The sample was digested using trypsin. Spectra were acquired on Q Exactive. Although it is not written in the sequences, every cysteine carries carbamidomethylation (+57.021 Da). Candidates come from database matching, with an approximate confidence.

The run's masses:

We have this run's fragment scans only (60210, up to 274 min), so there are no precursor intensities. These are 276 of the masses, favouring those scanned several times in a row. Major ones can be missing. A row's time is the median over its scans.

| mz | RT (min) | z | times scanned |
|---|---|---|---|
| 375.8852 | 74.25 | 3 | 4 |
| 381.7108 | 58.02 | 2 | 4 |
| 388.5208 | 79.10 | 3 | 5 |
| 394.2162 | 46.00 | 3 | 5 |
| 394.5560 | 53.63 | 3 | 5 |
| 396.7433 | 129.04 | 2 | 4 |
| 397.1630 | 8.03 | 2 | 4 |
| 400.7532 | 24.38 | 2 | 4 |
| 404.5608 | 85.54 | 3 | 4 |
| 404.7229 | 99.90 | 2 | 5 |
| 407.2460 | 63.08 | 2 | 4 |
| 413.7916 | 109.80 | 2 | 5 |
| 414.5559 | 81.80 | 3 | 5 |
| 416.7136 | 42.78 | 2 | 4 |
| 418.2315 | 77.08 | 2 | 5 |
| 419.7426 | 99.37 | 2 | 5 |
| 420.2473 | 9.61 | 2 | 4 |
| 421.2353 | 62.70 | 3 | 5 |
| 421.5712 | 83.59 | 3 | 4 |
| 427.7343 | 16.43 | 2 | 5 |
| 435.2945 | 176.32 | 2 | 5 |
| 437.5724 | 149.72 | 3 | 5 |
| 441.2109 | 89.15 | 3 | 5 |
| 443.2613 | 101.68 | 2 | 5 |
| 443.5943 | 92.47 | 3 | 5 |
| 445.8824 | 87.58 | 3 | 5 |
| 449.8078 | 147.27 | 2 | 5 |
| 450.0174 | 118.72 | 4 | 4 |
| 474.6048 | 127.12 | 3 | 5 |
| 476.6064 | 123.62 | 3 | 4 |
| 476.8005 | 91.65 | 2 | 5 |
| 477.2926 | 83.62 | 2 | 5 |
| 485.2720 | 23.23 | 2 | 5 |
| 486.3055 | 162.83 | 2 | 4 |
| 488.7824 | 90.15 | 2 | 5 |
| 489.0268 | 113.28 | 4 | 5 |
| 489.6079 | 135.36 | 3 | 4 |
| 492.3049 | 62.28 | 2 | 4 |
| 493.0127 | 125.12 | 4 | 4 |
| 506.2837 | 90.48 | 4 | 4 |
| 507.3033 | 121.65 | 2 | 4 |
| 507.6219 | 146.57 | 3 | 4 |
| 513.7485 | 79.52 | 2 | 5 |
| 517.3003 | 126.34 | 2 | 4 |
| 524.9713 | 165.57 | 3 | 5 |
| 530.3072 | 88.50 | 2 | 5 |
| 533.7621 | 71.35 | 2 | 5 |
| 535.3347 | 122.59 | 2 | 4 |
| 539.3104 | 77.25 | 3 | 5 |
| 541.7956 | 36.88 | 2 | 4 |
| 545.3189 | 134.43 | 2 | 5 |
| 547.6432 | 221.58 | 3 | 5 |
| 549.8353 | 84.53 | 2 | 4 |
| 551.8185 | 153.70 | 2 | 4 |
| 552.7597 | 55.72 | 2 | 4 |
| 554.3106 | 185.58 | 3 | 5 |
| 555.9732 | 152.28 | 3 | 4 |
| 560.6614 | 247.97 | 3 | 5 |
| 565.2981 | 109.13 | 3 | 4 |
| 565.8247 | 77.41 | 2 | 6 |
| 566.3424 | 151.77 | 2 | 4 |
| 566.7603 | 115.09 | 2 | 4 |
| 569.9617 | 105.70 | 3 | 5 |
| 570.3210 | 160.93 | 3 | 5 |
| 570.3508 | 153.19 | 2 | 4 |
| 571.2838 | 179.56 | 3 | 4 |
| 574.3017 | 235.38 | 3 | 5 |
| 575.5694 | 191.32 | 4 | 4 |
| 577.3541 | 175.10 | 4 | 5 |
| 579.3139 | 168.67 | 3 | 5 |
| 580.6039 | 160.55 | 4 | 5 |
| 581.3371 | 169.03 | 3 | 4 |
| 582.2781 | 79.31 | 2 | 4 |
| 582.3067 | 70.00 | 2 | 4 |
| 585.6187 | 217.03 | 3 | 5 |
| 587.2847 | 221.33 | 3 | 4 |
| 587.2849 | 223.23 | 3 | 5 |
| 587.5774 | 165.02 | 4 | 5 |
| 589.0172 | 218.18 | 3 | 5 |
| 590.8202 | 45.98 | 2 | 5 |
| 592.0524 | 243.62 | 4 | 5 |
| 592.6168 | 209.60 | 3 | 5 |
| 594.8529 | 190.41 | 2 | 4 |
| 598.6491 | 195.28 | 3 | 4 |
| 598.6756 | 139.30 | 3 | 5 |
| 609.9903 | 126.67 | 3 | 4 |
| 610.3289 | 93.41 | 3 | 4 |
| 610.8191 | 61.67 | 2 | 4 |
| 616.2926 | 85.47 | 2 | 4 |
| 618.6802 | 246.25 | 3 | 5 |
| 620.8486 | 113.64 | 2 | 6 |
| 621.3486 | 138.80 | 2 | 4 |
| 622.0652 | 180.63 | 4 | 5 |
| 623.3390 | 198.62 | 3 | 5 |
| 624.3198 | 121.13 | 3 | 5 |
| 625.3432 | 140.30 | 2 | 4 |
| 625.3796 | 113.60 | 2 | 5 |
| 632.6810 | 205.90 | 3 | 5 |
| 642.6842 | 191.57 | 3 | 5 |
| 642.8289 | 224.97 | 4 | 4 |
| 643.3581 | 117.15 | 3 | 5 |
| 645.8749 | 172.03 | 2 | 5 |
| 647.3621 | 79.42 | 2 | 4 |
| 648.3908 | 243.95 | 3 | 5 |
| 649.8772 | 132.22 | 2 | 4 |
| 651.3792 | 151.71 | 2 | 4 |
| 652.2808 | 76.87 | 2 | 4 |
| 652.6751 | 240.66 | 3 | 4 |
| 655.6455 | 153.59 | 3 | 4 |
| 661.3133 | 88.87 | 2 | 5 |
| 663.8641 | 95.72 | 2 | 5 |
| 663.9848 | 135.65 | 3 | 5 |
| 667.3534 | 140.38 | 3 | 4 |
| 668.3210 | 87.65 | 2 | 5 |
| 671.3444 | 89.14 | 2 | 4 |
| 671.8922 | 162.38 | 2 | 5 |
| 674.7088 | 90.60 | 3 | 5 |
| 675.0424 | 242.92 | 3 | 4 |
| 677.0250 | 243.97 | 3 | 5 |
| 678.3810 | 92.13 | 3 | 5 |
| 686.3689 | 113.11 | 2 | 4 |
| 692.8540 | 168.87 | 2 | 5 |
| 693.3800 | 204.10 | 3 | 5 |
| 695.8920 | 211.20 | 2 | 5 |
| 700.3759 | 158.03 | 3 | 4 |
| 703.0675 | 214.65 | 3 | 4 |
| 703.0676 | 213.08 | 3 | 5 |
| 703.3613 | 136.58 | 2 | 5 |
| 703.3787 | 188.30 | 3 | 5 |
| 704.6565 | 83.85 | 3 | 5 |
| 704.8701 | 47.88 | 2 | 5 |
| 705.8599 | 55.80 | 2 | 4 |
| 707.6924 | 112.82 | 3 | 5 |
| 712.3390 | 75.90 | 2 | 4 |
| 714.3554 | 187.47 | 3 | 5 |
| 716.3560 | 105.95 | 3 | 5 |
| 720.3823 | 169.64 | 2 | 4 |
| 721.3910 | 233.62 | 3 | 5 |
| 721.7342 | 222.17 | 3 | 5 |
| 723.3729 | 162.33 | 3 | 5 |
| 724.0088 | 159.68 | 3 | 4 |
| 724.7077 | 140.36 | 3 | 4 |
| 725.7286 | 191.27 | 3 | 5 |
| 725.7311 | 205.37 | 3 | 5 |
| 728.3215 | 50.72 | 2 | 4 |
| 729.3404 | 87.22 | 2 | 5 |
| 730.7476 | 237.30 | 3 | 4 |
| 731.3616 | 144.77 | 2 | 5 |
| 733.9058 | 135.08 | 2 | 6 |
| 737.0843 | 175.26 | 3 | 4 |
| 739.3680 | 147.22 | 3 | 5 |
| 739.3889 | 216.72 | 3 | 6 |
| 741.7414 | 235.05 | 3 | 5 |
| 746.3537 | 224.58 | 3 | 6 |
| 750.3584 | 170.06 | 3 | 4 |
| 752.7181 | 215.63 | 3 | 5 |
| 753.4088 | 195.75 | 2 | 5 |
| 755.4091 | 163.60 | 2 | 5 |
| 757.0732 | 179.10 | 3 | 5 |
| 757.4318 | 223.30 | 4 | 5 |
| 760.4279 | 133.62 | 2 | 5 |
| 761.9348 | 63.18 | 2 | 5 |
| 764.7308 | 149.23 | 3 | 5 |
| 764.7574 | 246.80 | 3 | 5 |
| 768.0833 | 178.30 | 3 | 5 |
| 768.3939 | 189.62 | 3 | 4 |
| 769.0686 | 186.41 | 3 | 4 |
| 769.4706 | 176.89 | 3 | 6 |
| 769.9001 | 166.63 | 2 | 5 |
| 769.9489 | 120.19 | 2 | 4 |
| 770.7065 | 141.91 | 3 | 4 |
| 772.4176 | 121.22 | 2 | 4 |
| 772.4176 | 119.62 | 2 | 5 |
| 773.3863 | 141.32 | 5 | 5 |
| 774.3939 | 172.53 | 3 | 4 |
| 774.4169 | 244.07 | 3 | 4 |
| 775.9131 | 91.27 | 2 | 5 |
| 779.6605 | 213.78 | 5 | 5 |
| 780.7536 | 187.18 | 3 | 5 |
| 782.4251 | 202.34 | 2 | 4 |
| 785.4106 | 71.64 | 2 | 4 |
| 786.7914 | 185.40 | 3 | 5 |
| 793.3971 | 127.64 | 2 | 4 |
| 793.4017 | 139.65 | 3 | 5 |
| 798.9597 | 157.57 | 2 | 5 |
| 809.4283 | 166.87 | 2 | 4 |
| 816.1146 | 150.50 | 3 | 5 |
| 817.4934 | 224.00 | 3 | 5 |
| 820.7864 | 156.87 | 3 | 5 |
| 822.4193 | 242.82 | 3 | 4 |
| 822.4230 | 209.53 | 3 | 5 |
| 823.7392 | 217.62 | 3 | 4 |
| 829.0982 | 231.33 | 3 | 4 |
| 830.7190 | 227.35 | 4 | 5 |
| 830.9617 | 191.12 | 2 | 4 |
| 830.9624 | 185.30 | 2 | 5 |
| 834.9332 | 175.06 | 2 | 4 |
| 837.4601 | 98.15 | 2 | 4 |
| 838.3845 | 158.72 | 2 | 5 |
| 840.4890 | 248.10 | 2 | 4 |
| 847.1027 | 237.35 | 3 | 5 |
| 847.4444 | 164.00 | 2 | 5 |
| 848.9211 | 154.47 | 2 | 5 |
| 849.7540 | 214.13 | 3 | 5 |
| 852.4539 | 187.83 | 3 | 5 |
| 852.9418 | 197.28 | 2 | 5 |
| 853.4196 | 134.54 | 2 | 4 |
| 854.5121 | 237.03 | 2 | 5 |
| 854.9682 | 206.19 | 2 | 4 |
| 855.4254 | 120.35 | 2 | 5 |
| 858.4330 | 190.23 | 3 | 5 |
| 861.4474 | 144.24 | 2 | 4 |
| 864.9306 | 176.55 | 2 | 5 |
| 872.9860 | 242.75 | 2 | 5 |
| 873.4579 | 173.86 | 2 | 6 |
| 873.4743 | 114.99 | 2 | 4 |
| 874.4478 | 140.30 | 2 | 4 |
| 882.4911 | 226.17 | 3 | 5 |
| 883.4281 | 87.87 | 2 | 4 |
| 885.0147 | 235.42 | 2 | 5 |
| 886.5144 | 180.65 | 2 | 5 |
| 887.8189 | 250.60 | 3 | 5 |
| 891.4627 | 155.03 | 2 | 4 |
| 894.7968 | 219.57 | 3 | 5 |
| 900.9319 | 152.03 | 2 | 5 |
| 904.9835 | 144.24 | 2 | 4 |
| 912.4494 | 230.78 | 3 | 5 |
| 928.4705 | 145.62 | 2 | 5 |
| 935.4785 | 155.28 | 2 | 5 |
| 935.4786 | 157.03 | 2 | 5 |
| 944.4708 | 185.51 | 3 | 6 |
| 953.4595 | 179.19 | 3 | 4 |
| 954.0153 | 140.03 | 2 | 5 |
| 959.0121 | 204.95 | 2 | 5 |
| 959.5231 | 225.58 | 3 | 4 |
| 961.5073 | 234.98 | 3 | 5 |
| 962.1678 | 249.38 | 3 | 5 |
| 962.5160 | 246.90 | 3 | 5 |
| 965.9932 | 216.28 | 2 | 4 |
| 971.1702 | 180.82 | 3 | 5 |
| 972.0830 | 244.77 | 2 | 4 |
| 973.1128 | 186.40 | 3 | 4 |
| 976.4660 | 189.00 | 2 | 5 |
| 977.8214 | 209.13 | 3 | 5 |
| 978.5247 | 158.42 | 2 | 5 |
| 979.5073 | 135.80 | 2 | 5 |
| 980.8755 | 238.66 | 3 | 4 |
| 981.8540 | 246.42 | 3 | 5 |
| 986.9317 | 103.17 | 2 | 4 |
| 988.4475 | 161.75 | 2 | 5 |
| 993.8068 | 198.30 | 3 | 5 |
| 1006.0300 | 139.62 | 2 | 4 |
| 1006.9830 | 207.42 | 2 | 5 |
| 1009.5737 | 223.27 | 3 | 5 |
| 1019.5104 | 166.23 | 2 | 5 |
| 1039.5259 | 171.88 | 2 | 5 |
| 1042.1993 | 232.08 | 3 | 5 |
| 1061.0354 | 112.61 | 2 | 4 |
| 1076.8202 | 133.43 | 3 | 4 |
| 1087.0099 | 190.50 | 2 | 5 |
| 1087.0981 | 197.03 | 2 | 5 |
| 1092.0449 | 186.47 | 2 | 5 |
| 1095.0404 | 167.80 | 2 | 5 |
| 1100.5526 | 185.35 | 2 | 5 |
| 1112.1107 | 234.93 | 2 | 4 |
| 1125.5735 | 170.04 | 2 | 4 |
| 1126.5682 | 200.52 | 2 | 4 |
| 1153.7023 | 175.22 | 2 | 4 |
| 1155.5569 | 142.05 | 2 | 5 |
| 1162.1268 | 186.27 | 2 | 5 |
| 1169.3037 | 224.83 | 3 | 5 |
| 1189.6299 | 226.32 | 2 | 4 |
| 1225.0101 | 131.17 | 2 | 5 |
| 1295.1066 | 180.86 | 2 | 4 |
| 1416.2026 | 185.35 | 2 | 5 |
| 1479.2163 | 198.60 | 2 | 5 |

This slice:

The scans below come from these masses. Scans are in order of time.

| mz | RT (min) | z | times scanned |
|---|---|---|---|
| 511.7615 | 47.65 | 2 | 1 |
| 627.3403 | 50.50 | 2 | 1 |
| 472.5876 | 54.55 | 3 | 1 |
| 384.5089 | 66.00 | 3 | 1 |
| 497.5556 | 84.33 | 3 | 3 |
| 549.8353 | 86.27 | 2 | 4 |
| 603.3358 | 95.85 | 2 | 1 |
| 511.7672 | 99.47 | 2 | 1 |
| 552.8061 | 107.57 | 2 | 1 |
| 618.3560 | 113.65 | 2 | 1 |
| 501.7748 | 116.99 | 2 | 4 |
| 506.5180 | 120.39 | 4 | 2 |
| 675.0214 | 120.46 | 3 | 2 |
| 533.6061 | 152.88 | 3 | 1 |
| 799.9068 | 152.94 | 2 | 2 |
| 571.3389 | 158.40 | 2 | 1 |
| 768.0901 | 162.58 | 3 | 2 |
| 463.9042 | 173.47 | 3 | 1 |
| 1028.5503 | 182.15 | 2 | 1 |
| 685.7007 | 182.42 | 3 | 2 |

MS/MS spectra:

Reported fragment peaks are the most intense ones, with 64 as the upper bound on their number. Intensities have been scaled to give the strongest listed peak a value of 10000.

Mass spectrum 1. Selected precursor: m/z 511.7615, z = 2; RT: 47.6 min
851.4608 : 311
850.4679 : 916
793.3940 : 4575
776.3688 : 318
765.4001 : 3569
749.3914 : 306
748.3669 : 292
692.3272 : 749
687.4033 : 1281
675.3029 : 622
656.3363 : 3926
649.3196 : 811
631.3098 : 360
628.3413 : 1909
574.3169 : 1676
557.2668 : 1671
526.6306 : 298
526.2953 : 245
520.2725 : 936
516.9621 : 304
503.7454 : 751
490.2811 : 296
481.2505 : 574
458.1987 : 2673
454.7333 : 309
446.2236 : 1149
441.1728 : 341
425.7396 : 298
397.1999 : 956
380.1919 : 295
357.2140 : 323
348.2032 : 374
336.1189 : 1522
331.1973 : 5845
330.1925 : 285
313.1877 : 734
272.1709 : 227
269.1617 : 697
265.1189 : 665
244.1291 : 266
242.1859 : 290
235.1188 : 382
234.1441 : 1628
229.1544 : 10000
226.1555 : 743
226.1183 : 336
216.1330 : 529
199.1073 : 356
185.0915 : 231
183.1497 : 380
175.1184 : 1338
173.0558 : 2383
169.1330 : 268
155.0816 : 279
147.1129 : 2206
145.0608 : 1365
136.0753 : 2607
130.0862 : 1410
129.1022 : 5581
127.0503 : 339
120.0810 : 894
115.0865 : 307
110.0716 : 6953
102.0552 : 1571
Ions assigned: {"102.0552": "imm. E", "129.1022": "y(1)-18", "130.0862": "y(1)-17", "136.0753": "imm. Y", "145.0608": "a(1)", "147.1129": "y(1)", "173.0558": "b(1)", "216.1330": "y(2)-18", "234.1441": "y(2)", "313.1877": "y(3)-18", "331.1973": "y(3)", "336.1189": "b(2)", "357.2140": "int(LKD)", "425.7396": "y(7)^2", "446.2236": "y(4)", "520.2725": "int(YLKD)", "574.3169": "y(5)", "675.3029": "b(5)-17", "687.4033": "y(6)", "692.3272": "b(5)", "850.4679": "y(7)"}
Proposed peptide: [Carbamyl]-EYLKDPSK
ID confidence: 0.90

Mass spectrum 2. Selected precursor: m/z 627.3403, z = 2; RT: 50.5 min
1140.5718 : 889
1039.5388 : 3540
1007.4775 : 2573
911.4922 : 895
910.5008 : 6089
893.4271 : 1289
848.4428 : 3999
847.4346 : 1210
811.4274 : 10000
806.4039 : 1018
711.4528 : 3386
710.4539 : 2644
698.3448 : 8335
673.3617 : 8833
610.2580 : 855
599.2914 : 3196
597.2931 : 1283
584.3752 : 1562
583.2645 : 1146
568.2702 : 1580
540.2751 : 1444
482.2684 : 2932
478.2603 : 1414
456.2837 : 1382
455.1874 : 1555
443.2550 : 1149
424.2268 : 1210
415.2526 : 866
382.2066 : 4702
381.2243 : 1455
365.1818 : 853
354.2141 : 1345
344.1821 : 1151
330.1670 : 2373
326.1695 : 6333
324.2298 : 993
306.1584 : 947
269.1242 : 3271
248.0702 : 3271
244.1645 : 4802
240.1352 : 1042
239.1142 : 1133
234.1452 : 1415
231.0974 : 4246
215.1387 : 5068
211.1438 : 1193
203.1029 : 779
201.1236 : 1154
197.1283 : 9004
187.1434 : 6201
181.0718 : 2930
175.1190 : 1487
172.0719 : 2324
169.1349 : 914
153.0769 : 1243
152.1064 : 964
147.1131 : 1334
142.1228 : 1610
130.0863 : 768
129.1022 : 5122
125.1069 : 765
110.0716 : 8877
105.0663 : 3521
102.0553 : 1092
Ions assigned: {"102.0553": "imm. E", "110.0716": "imm. H", "129.1022": "y(1)-18", "130.0863": "y(1)-17", "147.1131": "y(1)", "187.1434": "a(2)", "197.1283": "b(2)-18", "203.1029": "int(TE-28)", "215.1387": "b(2)", "231.0974": "int(TE)", "239.1142": "int(TH)", "244.1645": "y(2)", "326.1695": "b(3)-18", "330.1670": "int(TEV)", "344.1821": "b(3)", "381.2243": "y(3)", "415.2526": "a(4)", "443.2550": "b(4)", "455.1874": "int(TDTH)", "482.2684": "y(4)", "597.2931": "y(5)", "698.3448": "y(6)", "811.4274": "y(7)", "910.5008": "y(8)", "1039.5388": "y(9)", "1140.5718": "y(10)"}
Proposed peptide: LTEVLTDTHPK
ID confidence: 0.99

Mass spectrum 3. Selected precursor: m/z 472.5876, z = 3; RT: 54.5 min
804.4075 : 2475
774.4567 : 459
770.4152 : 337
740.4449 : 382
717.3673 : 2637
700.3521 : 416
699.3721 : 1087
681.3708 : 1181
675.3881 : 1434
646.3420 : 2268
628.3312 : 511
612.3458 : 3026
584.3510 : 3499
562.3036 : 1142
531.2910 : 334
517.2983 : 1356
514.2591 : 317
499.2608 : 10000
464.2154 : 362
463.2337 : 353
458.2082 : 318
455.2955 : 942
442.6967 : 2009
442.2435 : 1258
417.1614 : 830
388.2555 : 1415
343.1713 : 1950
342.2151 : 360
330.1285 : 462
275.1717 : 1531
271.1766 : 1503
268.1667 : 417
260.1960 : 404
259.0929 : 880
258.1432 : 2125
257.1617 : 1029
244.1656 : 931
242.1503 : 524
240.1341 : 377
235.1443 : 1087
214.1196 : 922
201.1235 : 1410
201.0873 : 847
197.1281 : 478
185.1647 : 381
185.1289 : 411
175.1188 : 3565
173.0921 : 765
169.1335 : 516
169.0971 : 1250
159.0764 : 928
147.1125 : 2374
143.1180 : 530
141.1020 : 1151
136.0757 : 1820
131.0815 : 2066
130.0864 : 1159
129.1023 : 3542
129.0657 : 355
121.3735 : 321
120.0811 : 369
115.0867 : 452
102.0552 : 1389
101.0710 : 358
Ions assigned: {"101.0710": "imm. Q", "102.0552": "imm. E", "129.1023": "y(1)-18", "130.0864": "y(1)-17", "131.0815": "int(SA-28)", "147.1125": "y(1)", "159.0764": "int(SA)", "173.0921": "int(AE-28)", "201.0873": "int(AE)", "201.1235": "int(LS)", "242.1503": "int(IQ)", "257.1617": "y(2)-18", "258.1432": "y(2)-17", "259.0929": "int(EE)", "275.1717": "y(2)", "330.1285": "int(AEE)", "343.1713": "b(3)", "388.2555": "y(3)", "417.1614": "int(SAEE)", "442.2435": "b(4)", "499.2608": "b(5)", "517.2983": "y(4)", "584.3510": "a(6)", "612.3458": "b(6)", "628.3312": "y(5)-18", "646.3420": "y(5)", "681.3708": "b(7)-18", "699.3721": "b(7)", "700.3521": "y(6)-17", "717.3673": "y(6)", "770.4152": "b(8)", "804.4075": "y(7)"}
Proposed peptide: RGEVGLSAEEIQK
ID confidence: 0.99

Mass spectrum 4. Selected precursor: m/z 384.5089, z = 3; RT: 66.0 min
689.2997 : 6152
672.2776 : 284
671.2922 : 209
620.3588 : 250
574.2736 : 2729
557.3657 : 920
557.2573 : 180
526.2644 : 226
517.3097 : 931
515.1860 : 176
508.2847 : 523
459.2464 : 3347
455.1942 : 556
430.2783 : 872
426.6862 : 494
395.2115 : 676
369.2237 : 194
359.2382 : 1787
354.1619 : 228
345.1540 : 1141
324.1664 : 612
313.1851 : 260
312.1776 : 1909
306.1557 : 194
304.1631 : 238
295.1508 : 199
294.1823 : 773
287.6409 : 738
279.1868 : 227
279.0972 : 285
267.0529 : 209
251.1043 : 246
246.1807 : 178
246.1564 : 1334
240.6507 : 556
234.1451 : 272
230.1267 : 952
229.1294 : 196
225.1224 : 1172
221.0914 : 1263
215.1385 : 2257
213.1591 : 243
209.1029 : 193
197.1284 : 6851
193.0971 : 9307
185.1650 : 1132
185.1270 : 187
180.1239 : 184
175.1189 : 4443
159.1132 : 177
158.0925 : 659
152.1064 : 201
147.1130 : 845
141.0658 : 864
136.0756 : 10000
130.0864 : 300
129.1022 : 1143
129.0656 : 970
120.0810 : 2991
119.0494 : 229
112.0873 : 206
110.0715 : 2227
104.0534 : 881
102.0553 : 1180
Ions assigned: {"102.0553": "a(1)", "110.0715": "imm. H", "112.0873": "imm. R-17", "120.0810": "imm. F", "136.0756": "imm. Y", "158.0925": "y(1)-17", "175.1189": "y(1)", "193.0971": "int(GY-28)", "215.1385": "a(2)", "221.0914": "int(GY)", "225.1224": "b(2)-18", "230.1267": "y(3)^2", "251.1043": "int(YD-28)", "279.0972": "int(YD)", "287.6409": "y(4)^2", "295.1508": "y(2)-17", "312.1776": "y(2)", "345.1540": "y(5)^2", "426.6862": "y(6)^2", "455.1942": "y(7)^2", "459.2464": "y(3)", "515.1860": "int(DDFH)", "574.2736": "y(4)", "671.2922": "y(5)-18", "672.2776": "y(5)-17", "689.2997": "y(5)"}
Proposed peptide: ELGYDDFHR
ID confidence: 0.99

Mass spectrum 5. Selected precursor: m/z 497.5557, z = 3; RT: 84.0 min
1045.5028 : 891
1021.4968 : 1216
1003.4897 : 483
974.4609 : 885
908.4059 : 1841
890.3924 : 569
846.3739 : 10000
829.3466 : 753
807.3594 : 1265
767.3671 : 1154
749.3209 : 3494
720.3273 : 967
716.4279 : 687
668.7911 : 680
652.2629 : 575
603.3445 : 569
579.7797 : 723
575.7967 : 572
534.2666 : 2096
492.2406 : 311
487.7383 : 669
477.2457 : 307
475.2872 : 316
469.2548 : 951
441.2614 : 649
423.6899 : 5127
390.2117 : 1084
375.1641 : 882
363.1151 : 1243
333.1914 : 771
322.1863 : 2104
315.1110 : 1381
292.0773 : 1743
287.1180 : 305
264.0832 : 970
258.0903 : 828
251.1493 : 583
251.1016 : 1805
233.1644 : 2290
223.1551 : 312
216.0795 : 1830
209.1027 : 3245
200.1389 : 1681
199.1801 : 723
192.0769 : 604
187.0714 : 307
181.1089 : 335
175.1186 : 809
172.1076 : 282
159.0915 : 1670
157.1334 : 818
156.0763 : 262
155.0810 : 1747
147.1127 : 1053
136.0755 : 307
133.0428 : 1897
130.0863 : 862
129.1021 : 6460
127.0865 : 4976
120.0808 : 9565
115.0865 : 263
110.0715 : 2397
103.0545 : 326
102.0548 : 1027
Ions assigned: -
Proposed peptide: unassigned
A peptide near this m/z would explain some peaks: FLAHITSGEGSGWK, 3+, precursor 497.25. Ions: y(1) 147.1127, y(2) 333.1914, y(3) 390.2117, b(4) 469.2548, y(4) 477.2457, y(5) 534.2666, y(7) 720.3273, y(8) 807.3594, y(9) 908.4059, y(10) 1021.4968

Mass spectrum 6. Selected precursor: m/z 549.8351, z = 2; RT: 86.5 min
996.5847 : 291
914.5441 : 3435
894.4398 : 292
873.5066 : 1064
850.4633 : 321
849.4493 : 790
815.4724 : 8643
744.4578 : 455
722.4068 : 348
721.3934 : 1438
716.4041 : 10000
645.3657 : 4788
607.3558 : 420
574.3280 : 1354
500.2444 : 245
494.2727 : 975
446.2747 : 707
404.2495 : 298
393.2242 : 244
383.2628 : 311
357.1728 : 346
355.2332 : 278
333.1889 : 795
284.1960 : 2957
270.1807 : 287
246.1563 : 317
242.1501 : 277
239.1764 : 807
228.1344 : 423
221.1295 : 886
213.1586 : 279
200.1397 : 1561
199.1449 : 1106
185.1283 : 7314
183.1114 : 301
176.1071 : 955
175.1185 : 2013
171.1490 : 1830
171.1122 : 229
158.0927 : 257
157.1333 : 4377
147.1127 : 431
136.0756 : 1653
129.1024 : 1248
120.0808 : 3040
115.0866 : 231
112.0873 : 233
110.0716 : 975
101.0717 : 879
Ions assigned: {"101.0717": "imm. Q", "112.0873": "imm. R-17", "157.1333": "a(2)", "158.0927": "y(1)-17", "171.1122": "int(VA)", "171.1490": "int(VV-28)", "175.1185": "y(1)", "185.1283": "b(2)", "199.1449": "int(VV)", "213.1586": "int(LV)", "242.1501": "int(QL)", "246.1563": "y(2)", "270.1807": "int(VVA)", "284.1960": "b(3)", "333.1889": "y(3)", "383.2628": "b(4)", "446.2747": "y(4)", "574.3280": "y(5)", "645.3657": "y(6)", "716.4041": "y(7)", "815.4724": "y(8)", "914.5441": "y(9)"}
Proposed peptide: ALVVAAQLSAR
ID confidence: 0.99

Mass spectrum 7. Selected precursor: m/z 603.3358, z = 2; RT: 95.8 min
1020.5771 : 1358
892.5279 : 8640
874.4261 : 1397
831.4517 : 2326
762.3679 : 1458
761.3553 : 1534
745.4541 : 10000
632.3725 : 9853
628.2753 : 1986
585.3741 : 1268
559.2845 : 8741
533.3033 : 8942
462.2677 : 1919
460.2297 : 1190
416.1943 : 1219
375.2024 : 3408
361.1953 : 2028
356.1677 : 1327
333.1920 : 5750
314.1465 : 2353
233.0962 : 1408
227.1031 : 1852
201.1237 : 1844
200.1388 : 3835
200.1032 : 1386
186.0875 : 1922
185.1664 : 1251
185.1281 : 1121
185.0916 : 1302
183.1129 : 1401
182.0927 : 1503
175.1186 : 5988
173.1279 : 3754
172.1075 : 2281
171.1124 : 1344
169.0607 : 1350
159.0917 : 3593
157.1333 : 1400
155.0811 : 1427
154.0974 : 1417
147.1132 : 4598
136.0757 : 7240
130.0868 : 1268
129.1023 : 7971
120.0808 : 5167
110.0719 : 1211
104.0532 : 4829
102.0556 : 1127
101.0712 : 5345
Ions assigned: {"101.0712": "imm. Q", "120.0808": "imm. F", "169.0607": "b(2)-17", "175.1186": "y(1)", "186.0875": "b(2)", "314.1465": "b(3)", "462.2677": "y(4)", "533.3033": "y(5)", "632.3725": "y(6)", "745.4541": "y(7)", "892.5279": "y(8)", "1020.5771": "y(9)"}
Proposed peptide: ANQFLVASSIR
ID confidence: 0.99

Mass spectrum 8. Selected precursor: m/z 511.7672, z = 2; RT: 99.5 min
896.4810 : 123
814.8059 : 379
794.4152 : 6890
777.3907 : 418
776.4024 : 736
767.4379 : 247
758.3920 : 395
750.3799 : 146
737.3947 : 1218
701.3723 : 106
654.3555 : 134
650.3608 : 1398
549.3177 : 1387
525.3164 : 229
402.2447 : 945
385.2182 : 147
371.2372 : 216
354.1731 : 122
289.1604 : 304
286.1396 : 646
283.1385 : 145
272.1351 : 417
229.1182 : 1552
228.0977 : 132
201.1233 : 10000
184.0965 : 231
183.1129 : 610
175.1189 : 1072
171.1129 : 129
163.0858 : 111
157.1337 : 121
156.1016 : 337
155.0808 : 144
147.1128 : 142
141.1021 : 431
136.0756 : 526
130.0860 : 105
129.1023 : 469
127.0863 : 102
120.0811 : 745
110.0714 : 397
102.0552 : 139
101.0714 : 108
Ions assigned: {"120.0811": "imm. F", "171.1129": "int(LG)", "175.1189": "y(1)", "201.1233": "a(2)", "229.1182": "b(2)", "272.1351": "y(2)-17", "286.1396": "b(3)", "289.1604": "y(2)", "385.2182": "y(3)-17", "402.2447": "y(3)", "549.3177": "y(4)", "650.3608": "y(5)", "737.3947": "y(6)", "776.4024": "y(7)-18", "777.3907": "y(7)-17", "794.4152": "y(7)"}
Proposed peptide: DLGSTFLNR
ID confidence: 0.99

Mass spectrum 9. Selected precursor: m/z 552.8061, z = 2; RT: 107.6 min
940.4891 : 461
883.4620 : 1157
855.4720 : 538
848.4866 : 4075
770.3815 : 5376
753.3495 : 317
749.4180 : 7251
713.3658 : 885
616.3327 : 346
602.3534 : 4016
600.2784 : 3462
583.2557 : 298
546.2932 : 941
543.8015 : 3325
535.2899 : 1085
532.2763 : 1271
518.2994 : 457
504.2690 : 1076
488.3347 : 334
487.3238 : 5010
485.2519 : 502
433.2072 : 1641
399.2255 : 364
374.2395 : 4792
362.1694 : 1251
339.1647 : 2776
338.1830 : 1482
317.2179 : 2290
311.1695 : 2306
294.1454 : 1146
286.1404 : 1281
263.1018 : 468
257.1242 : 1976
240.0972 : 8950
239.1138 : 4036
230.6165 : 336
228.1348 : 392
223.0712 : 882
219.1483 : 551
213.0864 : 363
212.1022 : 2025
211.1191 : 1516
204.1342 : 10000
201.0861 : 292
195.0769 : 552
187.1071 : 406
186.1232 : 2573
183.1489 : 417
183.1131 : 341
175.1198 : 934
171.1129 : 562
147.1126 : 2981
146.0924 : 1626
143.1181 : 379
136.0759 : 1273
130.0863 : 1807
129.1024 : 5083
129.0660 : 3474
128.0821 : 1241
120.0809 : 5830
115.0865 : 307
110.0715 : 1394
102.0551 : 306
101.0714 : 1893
Ions assigned: {"101.0714": "a(1)", "120.0809": "imm. F", "129.1024": "y(1)-18", "130.0863": "y(1)-17", "143.1181": "int(LG-28)", "147.1126": "y(1)", "171.1129": "int(LG)", "186.1232": "y(2)-18", "187.1071": "y(2)-17", "204.1342": "y(2)", "228.1348": "int(QV)", "239.1138": "b(2)-18", "240.0972": "b(2)-17", "257.1242": "b(2)", "263.1018": "int(FD)", "286.1404": "int(DLG)", "317.2179": "y(3)", "338.1830": "b(3)-18", "339.1647": "b(3)-17", "362.1694": "int(VFD)", "374.2395": "y(4)", "399.2255": "int(DLGI)", "433.2072": "int(FDLG)", "485.2519": "b(4)-18", "487.3238": "y(5)", "543.8015": "parent-18^2", "600.2784": "b(5)-18", "602.3534": "y(6)", "713.3658": "b(6)-18", "749.4180": "y(7)", "770.3815": "b(7)-18", "848.4866": "y(8)", "883.4620": "b(8)-18", "940.4891": "b(9)-18"}
Proposed peptide: QQVFDLGIGK
ID confidence: 0.99

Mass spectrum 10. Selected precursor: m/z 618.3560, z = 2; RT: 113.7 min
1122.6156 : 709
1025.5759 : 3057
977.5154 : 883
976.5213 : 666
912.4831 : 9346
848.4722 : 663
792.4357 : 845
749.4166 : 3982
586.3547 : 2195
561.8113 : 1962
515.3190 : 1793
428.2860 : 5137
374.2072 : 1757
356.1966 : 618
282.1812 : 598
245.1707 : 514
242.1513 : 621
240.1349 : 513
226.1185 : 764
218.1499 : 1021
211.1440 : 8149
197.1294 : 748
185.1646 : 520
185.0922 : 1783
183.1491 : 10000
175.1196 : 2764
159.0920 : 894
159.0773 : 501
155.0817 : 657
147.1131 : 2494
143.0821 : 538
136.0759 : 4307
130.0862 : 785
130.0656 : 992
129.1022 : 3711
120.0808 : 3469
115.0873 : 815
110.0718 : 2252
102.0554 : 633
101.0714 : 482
Ions assigned: {"129.1022": "y(1)-18", "130.0862": "y(1)-17", "136.0759": "imm. Y", "147.1131": "y(1)", "159.0773": "int(AS)", "183.1491": "a(2)", "185.0922": "int(SP)", "211.1440": "b(2)", "218.1499": "y(2)", "282.1812": "int(PLA)", "374.2072": "int(PIY)", "428.2860": "y(4)", "515.3190": "y(5)", "561.8113": "y(10)^2", "586.3547": "y(6)", "749.4166": "y(7)", "912.4831": "y(8)", "1025.5759": "y(9)", "1122.6156": "y(10)"}
Proposed peptide: IPIYYASPLAK
ID confidence: 0.99

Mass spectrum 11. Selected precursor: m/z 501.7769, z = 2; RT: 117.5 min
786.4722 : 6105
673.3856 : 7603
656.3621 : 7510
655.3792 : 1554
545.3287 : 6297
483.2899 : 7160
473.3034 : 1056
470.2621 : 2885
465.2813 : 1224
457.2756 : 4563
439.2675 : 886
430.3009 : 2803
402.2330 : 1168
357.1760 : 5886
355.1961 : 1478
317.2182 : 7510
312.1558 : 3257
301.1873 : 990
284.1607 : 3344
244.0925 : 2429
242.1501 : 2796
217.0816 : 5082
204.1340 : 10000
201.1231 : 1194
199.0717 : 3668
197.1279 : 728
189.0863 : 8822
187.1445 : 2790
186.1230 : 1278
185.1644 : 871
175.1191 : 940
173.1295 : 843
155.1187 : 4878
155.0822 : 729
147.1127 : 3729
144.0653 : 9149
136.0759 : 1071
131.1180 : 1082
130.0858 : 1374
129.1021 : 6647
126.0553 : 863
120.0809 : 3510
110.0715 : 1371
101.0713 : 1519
Ions assigned: {"101.0713": "imm. Q", "129.1021": "y(1)-18", "130.0858": "y(1)-17", "147.1127": "y(1)", "173.1295": "int(SI-28)", "189.0863": "a(2)", "199.0717": "b(2)-18", "201.1231": "int(SI)", "217.0816": "b(2)", "242.1501": "int(IQ)", "312.1558": "b(3)-18", "317.2182": "y(3)", "357.1760": "int(QEV)", "470.2621": "int(IQEV)", "545.3287": "y(5)", "655.3792": "y(6)-18", "656.3621": "y(6)-17", "673.3856": "y(6)", "786.4722": "y(7)"}
Proposed peptide: ESIQEVGLK
ID confidence: 0.90

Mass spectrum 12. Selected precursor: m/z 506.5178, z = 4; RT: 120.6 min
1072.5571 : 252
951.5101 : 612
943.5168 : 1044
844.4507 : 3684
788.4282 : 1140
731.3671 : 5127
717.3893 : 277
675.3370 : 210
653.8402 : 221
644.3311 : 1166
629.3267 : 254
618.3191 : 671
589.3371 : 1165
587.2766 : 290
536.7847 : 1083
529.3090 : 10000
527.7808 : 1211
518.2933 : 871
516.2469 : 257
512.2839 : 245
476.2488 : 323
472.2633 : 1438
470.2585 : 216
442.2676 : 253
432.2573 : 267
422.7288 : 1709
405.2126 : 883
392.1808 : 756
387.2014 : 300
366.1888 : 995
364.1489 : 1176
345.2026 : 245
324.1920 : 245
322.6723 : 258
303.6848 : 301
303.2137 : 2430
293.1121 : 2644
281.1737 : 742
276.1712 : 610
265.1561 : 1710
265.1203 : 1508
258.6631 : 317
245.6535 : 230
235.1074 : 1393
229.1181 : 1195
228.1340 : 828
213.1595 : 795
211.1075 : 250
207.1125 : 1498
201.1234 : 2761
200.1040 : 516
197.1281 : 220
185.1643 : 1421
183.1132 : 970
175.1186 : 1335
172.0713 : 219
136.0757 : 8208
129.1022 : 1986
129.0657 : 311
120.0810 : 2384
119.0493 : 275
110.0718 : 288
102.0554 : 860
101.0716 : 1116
Ions assigned: {"101.0716": "imm. Q", "102.0554": "imm. E", "120.0810": "imm. F", "136.0757": "imm. Y", "175.1186": "y(1)", "183.1132": "int(LS-18)", "185.1643": "int(VL-28)", "200.1040": "int(AQ)", "201.1234": "int(LS)", "207.1125": "int(AY-28)", "211.1075": "int(EV-18)", "213.1595": "int(VL)", "229.1181": "int(EV)", "235.1074": "int(AY)", "265.1203": "int(YE-28)", "265.1561": "y(4)^2", "276.1712": "b(2)", "293.1121": "int(YE)", "303.2137": "y(2)", "322.6723": "y(5)^2", "364.1489": "int(AYE)", "366.1888": "y(6)^2", "387.2014": "b(3)-18", "392.1808": "int(YEV)", "405.2126": "b(3)", "422.7288": "y(7)^2", "432.2573": "y(3)", "442.2676": "int(KELA)", "472.2633": "y(8)^2", "476.2488": "b(8)^2", "512.2839": "y(4)-17", "518.2933": "b(4)", "527.7808": "y(9)-18^2", "529.3090": "y(4)", "536.7847": "y(9)^2", "589.3371": "b(5)", "618.3191": "y(10)^2", "644.3311": "y(5)", "653.8402": "y(11)^2", "717.3893": "b(6)", "731.3671": "y(6)", "788.4282": "b(7)", "844.4507": "y(7)", "943.5168": "y(8)", "951.5101": "b(8)", "1072.5571": "y(9)"}
Proposed peptide: FKELAQAYEVLSDPEKR
ID confidence: 0.99

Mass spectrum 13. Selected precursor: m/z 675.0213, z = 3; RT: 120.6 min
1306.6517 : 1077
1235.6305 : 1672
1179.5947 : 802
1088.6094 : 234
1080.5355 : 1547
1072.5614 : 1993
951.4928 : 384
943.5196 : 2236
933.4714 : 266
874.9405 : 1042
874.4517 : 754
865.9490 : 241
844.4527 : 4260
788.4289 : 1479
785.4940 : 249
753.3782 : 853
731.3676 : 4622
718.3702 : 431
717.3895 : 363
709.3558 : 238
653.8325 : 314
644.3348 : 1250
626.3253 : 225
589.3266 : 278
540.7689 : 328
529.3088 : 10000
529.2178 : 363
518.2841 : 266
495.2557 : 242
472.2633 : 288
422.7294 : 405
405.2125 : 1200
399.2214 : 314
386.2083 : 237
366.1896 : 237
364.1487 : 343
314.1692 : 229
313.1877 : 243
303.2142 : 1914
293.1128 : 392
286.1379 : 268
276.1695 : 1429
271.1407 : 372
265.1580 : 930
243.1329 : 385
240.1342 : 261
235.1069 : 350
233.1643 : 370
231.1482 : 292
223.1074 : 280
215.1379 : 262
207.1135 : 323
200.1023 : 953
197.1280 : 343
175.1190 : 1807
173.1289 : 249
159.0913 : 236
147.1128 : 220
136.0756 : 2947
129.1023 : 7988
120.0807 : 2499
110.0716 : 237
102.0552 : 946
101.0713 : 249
Same neutral mass as scan 12, at another charge and at about the same time. Recurring here: scan 12's y(6), y(6)^2, y(7), y(7)^2, y(8), y(8)^2, y(9) and y(11)^2.
Ions assigned: {"101.0713": "imm. Q", "102.0552": "imm. E", "120.0807": "imm. F", "136.0756": "imm. Y", "175.1190": "y(1)", "200.1023": "int(AQ)", "207.1135": "int(AY-28)", "215.1379": "int(EL-28)", "235.1069": "int(AY)", "243.1329": "int(EL)", "265.1580": "y(4)^2", "271.1407": "int(AQA)", "276.1695": "b(2)", "293.1128": "int(YE)", "303.2142": "y(2)", "313.1877": "int(LAQ)", "314.1692": "int(ELA)", "364.1487": "int(AYE)", "366.1896": "y(6)^2", "386.2083": "b(7)-17^2", "405.2125": "b(3)", "422.7294": "y(7)^2", "472.2633": "y(8)^2", "529.3088": "y(4)", "540.7689": "b(9)^2", "626.3253": "y(5)-18", "644.3348": "y(5)", "653.8325": "y(11)^2", "709.3558": "y(12)-17^2", "717.3895": "b(6)", "731.3676": "y(6)", "753.3782": "y(13)^2", "788.4289": "b(7)", "844.4527": "y(7)", "874.4517": "y(15)^2", "943.5196": "y(8)", "951.4928": "b(8)", "1072.5614": "y(9)", "1080.5355": "b(9)", "1179.5947": "b(10)", "1235.6305": "y(10)", "1306.6517": "y(11)"}
Proposed peptide: FKELAQAYEVLSDPEKR
ID confidence: 0.98

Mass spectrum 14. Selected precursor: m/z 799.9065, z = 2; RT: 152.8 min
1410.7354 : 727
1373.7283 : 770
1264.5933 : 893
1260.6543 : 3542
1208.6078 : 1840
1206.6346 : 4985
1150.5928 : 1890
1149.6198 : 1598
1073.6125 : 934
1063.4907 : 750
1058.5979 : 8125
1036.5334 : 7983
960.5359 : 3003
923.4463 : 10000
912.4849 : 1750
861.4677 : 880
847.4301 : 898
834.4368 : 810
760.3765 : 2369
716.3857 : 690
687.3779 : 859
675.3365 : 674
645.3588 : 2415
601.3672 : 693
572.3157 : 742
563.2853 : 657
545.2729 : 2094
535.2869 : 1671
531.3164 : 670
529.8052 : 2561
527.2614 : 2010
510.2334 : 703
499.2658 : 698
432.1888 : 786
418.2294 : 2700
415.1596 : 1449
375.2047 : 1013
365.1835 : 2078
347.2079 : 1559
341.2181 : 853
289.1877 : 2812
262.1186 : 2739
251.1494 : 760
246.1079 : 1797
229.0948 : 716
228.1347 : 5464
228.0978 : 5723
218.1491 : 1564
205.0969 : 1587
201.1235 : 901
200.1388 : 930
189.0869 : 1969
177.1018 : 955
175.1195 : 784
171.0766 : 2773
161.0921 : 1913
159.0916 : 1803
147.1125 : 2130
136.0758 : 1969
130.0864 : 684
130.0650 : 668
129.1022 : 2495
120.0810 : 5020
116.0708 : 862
Ions assigned: -
Proposed peptide: no peptide assigned

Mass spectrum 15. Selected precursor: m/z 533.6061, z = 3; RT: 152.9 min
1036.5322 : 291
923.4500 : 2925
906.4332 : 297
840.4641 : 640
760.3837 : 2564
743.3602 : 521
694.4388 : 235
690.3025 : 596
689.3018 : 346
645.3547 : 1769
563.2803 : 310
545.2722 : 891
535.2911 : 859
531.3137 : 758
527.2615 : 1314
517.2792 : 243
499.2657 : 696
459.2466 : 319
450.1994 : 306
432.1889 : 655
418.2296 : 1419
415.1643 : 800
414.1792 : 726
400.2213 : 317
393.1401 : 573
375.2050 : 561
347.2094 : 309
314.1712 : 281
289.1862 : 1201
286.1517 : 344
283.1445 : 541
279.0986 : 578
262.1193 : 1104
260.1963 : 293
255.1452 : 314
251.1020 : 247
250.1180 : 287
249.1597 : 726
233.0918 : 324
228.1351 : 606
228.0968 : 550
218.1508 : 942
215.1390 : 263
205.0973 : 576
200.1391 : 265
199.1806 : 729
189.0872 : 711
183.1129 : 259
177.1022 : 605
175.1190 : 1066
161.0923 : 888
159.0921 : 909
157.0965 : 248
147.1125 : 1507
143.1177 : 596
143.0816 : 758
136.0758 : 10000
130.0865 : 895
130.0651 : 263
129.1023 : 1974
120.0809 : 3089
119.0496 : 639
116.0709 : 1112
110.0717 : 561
Ions assigned: -
Proposed peptide: unidentified

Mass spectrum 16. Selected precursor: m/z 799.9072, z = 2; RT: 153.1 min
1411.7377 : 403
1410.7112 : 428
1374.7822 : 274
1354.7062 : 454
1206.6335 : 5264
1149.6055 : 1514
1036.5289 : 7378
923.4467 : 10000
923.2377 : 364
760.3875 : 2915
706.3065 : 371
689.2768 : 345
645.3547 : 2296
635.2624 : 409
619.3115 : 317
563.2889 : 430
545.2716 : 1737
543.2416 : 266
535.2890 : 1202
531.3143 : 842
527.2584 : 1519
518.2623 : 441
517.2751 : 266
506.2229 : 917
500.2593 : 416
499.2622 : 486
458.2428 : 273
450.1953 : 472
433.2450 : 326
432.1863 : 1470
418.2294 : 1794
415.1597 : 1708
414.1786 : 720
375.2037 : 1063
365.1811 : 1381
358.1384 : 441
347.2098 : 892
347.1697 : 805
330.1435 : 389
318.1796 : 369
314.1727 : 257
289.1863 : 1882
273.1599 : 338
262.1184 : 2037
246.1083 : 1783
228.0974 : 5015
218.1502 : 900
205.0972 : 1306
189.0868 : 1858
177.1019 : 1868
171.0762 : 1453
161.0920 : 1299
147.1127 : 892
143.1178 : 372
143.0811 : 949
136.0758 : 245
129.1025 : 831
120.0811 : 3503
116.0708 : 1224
Ions assigned: -
Proposed peptide: no reliable match

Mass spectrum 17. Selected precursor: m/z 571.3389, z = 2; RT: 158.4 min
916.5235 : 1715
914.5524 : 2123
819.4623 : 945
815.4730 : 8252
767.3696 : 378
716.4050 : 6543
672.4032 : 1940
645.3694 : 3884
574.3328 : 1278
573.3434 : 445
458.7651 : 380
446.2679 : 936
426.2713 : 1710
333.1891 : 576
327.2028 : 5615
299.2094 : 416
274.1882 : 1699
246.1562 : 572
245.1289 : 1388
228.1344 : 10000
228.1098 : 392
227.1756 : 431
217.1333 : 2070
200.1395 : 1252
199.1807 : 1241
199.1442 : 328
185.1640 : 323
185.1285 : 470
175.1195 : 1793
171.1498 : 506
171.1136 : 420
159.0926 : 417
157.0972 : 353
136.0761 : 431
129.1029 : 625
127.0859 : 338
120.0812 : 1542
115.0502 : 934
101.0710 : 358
Against scan 6, the neutral mass is about 43.01 Da heavier. Shared peaks include scan 6's y(1), y(2), y(3), y(4), y(5), y(6), y(7) and y(8). Shifted by that mass: scan 6's b(2) to 228.1344, b(3) to 327.2028, b(4) to 426.2713.
Ions assigned: {"101.0710": "imm. Q", "115.0502": "b(1)", "171.1136": "int(VA)", "171.1498": "int(VV-28)", "175.1195": "y(1)", "199.1442": "int(VV)", "200.1395": "a(2)", "228.1344": "b(2)", "246.1562": "y(2)", "299.2094": "a(3)", "327.2028": "b(3)", "333.1891": "y(3)", "426.2713": "b(4)", "446.2679": "y(4)", "574.3328": "y(5)", "645.3694": "y(6)", "716.4050": "y(7)", "815.4730": "y(8)"}
Proposed peptide: [Carbamyl]-ALVVAAQLSAR
ID confidence: 0.90

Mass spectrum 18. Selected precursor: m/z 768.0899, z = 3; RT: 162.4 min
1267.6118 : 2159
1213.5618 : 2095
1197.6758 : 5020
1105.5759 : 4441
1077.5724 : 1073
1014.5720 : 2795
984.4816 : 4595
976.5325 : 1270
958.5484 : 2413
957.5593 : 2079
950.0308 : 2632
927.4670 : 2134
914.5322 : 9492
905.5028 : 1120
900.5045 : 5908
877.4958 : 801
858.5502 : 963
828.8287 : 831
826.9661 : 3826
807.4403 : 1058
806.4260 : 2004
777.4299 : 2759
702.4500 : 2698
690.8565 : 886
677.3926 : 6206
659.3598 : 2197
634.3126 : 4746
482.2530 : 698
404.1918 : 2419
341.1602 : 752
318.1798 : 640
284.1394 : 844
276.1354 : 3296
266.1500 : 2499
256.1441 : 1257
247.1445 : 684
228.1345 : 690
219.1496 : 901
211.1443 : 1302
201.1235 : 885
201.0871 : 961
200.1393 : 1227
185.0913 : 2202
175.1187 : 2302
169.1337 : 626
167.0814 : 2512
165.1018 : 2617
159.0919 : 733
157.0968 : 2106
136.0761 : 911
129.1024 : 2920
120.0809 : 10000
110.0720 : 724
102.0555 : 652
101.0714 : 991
Ions assigned: {"101.0714": "imm. Q", "102.0555": "imm. E", "120.0809": "imm. F", "175.1187": "y(1)", "318.1798": "int(FVA)", "404.1918": "int(FQQ)", "659.3598": "b(5)", "702.4500": "y(6)", "806.4260": "b(6)", "877.4958": "a(7)", "905.5028": "b(7)", "914.5322": "y(8)", "976.5325": "b(8)", "1105.5759": "b(9)", "1197.6758": "y(11)"}
Proposed peptide: RFQQVFVAEPSVPDTISILR
ID confidence: 0.90

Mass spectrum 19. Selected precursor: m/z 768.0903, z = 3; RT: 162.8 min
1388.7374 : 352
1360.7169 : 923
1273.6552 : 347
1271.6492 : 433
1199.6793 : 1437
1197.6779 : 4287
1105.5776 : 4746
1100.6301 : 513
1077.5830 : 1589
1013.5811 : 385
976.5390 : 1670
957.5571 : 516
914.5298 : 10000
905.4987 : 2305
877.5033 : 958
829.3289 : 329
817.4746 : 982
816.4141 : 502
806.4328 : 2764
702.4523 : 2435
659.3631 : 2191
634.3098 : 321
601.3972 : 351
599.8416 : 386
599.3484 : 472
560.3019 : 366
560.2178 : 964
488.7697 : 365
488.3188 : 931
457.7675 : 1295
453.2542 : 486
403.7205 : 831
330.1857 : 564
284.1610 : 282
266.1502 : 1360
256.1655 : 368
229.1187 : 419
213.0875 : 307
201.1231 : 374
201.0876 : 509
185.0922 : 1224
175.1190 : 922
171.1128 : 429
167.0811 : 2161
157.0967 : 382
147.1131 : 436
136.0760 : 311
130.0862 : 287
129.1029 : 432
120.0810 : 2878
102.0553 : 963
The same precursor as scan 18 and at about the same time. Recurring here: that scan's b(6), b(7), b(8), b(9), y(1), y(6), y(8) and y(11).
Ions assigned: {"102.0553": "imm. E", "120.0810": "imm. F", "157.0967": "int(PS-28)", "167.0811": "int(PS-18)", "171.1128": "int(VA)", "175.1190": "y(1)", "185.0922": "int(PS)", "201.0876": "int(AE)", "201.1231": "int(IS)", "213.0875": "int(PD)", "266.1502": "int(PSV-18)", "284.1610": "int(PSV)", "330.1857": "b(5)^2", "403.7205": "b(6)^2", "453.2542": "b(7)^2", "457.7675": "y(8)^2", "488.3188": "y(4)", "488.7697": "b(8)^2", "560.3019": "b(4)", "599.3484": "y(11)^2", "601.3972": "y(5)", "659.3631": "b(5)", "702.4523": "y(6)", "806.4328": "b(6)", "817.4746": "y(7)", "877.5033": "a(7)", "905.4987": "b(7)", "914.5298": "y(8)", "976.5390": "b(8)", "1013.5811": "y(9)", "1077.5830": "a(9)", "1100.6301": "y(10)", "1105.5776": "b(9)", "1197.6779": "y(11)", "1271.6492": "b(11)-18", "1388.7374": "b(12)"}
Proposed peptide: RFQQVFVAEPSVPDTISILR
ID confidence: 0.99

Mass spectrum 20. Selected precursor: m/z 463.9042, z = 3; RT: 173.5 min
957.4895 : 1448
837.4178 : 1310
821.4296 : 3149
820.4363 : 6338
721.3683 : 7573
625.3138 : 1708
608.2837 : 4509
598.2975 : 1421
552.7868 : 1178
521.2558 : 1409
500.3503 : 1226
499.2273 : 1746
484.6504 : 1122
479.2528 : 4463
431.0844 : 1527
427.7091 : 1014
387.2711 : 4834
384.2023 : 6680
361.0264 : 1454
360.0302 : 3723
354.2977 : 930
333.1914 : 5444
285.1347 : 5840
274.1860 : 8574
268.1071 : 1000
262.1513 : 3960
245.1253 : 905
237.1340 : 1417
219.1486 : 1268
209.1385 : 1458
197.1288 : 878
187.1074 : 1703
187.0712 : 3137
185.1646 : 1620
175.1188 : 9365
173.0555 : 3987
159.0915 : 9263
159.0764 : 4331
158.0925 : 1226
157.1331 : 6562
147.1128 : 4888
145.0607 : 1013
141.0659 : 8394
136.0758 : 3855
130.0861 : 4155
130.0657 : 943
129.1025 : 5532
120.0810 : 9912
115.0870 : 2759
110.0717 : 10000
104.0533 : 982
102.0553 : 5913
Ions assigned: {"104.0533": "imm. M", "110.0717": "imm. H", "120.0810": "imm. F", "129.1025": "y(1)-18", "130.0861": "y(1)-17", "145.0607": "int(SG)", "147.1128": "y(1)", "159.0764": "a(2)", "159.0915": "imm. W", "187.0712": "b(2)", "209.1385": "int(HV-28)", "237.1340": "int(HV)", "285.1347": "int(FH)", "333.1914": "y(2)", "384.2023": "int(VFH)", "479.2528": "y(8)^2", "499.2273": "int(DVFH)", "521.2558": "y(4)", "552.7868": "y(9)^2", "608.2837": "y(5)", "721.3683": "y(6)", "820.4363": "y(7)", "957.4895": "y(8)"}
Proposed peptide: ADVFHVLSGMWK
ID confidence: 0.99

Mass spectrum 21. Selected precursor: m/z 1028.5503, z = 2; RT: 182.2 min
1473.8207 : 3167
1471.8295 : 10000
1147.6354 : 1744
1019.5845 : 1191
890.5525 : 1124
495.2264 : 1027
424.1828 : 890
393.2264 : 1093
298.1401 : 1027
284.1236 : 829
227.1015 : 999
Ions assigned: {"227.1015": "int(PE)", "284.1236": "int(GPE)", "298.1401": "int(PEA)", "393.2264": "y(3)", "495.2264": "b(6)-18", "890.5525": "y(8)", "1019.5845": "y(9)", "1147.6354": "y(10)", "1471.8295": "y(13)"}
Proposed peptide: AASGPEAPNLQESALLIFAR picked at isotope +1
ID confidence: 0.90

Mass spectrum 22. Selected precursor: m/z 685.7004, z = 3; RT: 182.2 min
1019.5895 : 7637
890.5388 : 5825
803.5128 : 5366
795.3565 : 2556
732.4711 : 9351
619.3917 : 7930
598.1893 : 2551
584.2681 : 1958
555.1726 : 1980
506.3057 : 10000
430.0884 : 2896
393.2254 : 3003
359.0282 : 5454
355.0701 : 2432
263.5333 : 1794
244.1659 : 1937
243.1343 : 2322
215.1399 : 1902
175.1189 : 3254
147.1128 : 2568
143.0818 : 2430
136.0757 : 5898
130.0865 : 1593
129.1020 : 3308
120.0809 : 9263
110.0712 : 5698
Ions assigned: {"120.0809": "imm. F", "143.0818": "b(2)", "175.1189": "y(1)", "393.2254": "y(3)", "506.3057": "y(4)", "584.2681": "b(7)", "619.3917": "y(5)", "732.4711": "y(6)", "795.3565": "b(9)", "803.5128": "y(7)", "890.5388": "y(8)", "1019.5895": "y(9)"}
Proposed peptide: AASGPEAPNLQESALLIFAR
ID confidence: 0.99

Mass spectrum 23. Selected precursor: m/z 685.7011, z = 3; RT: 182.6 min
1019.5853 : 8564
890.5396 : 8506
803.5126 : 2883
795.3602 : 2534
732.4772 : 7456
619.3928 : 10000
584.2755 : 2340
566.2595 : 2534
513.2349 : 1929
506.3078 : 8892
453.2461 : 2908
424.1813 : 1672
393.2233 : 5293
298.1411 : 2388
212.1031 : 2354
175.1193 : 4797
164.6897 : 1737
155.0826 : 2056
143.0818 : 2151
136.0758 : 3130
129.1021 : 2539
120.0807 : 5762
Same precursor as scan 22 and at about the same time. The peaks in common include that scan's y(1), y(3), y(4), y(5), y(6), y(7), y(8) and y(9).
Ions assigned: {"120.0807": "imm. F", "143.0818": "b(2)", "155.0826": "int(GP)", "175.1193": "y(1)", "212.1031": "b(3)-18", "298.1411": "int(PEA)", "393.2233": "y(3)", "453.2461": "int(PNLQ)", "506.3078": "y(4)", "513.2349": "b(6)", "566.2595": "b(7)-18", "584.2755": "b(7)", "619.3928": "y(5)", "732.4772": "y(6)", "795.3602": "b(9)", "803.5126": "y(7)", "890.5396": "y(8)", "1019.5853": "y(9)"}
Proposed peptide: AASGPEAPNLQESALLIFAR
ID confidence: 0.99

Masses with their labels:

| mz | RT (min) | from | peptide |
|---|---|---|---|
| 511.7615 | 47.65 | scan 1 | [Carbamyl]-EYLKDPSK |
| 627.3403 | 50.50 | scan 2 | LTEVLTDTHPK |
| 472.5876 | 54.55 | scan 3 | RGEVGLSAEEIQK |
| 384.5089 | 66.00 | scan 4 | ELGYDDFHR |
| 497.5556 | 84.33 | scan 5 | no label |
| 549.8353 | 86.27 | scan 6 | ALVVAAQLSAR |
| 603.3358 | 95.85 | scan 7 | ANQFLVASSIR |
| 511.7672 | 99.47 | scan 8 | DLGSTFLNR |
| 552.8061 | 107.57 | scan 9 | QQVFDLGIGK |
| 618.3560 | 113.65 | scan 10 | IPIYYASPLAK |
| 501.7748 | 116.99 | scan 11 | ESIQEVGLK |
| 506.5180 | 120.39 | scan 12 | FKELAQAYEVLSDPEKR |
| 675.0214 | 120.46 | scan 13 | FKELAQAYEVLSDPEKR |
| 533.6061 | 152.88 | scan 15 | no label |
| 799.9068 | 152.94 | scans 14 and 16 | no label |
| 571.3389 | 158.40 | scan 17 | [Carbamyl]-ALVVAAQLSAR |
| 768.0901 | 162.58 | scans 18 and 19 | RFQQVFVAEPSVPDTISILR |
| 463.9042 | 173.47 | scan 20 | ADVFHVLSGMWK |
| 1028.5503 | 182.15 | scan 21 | AASGPEAPNLQESALLIFAR picked at isotope +1 |
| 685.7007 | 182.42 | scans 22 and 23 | AASGPEAPNLQESALLIFAR |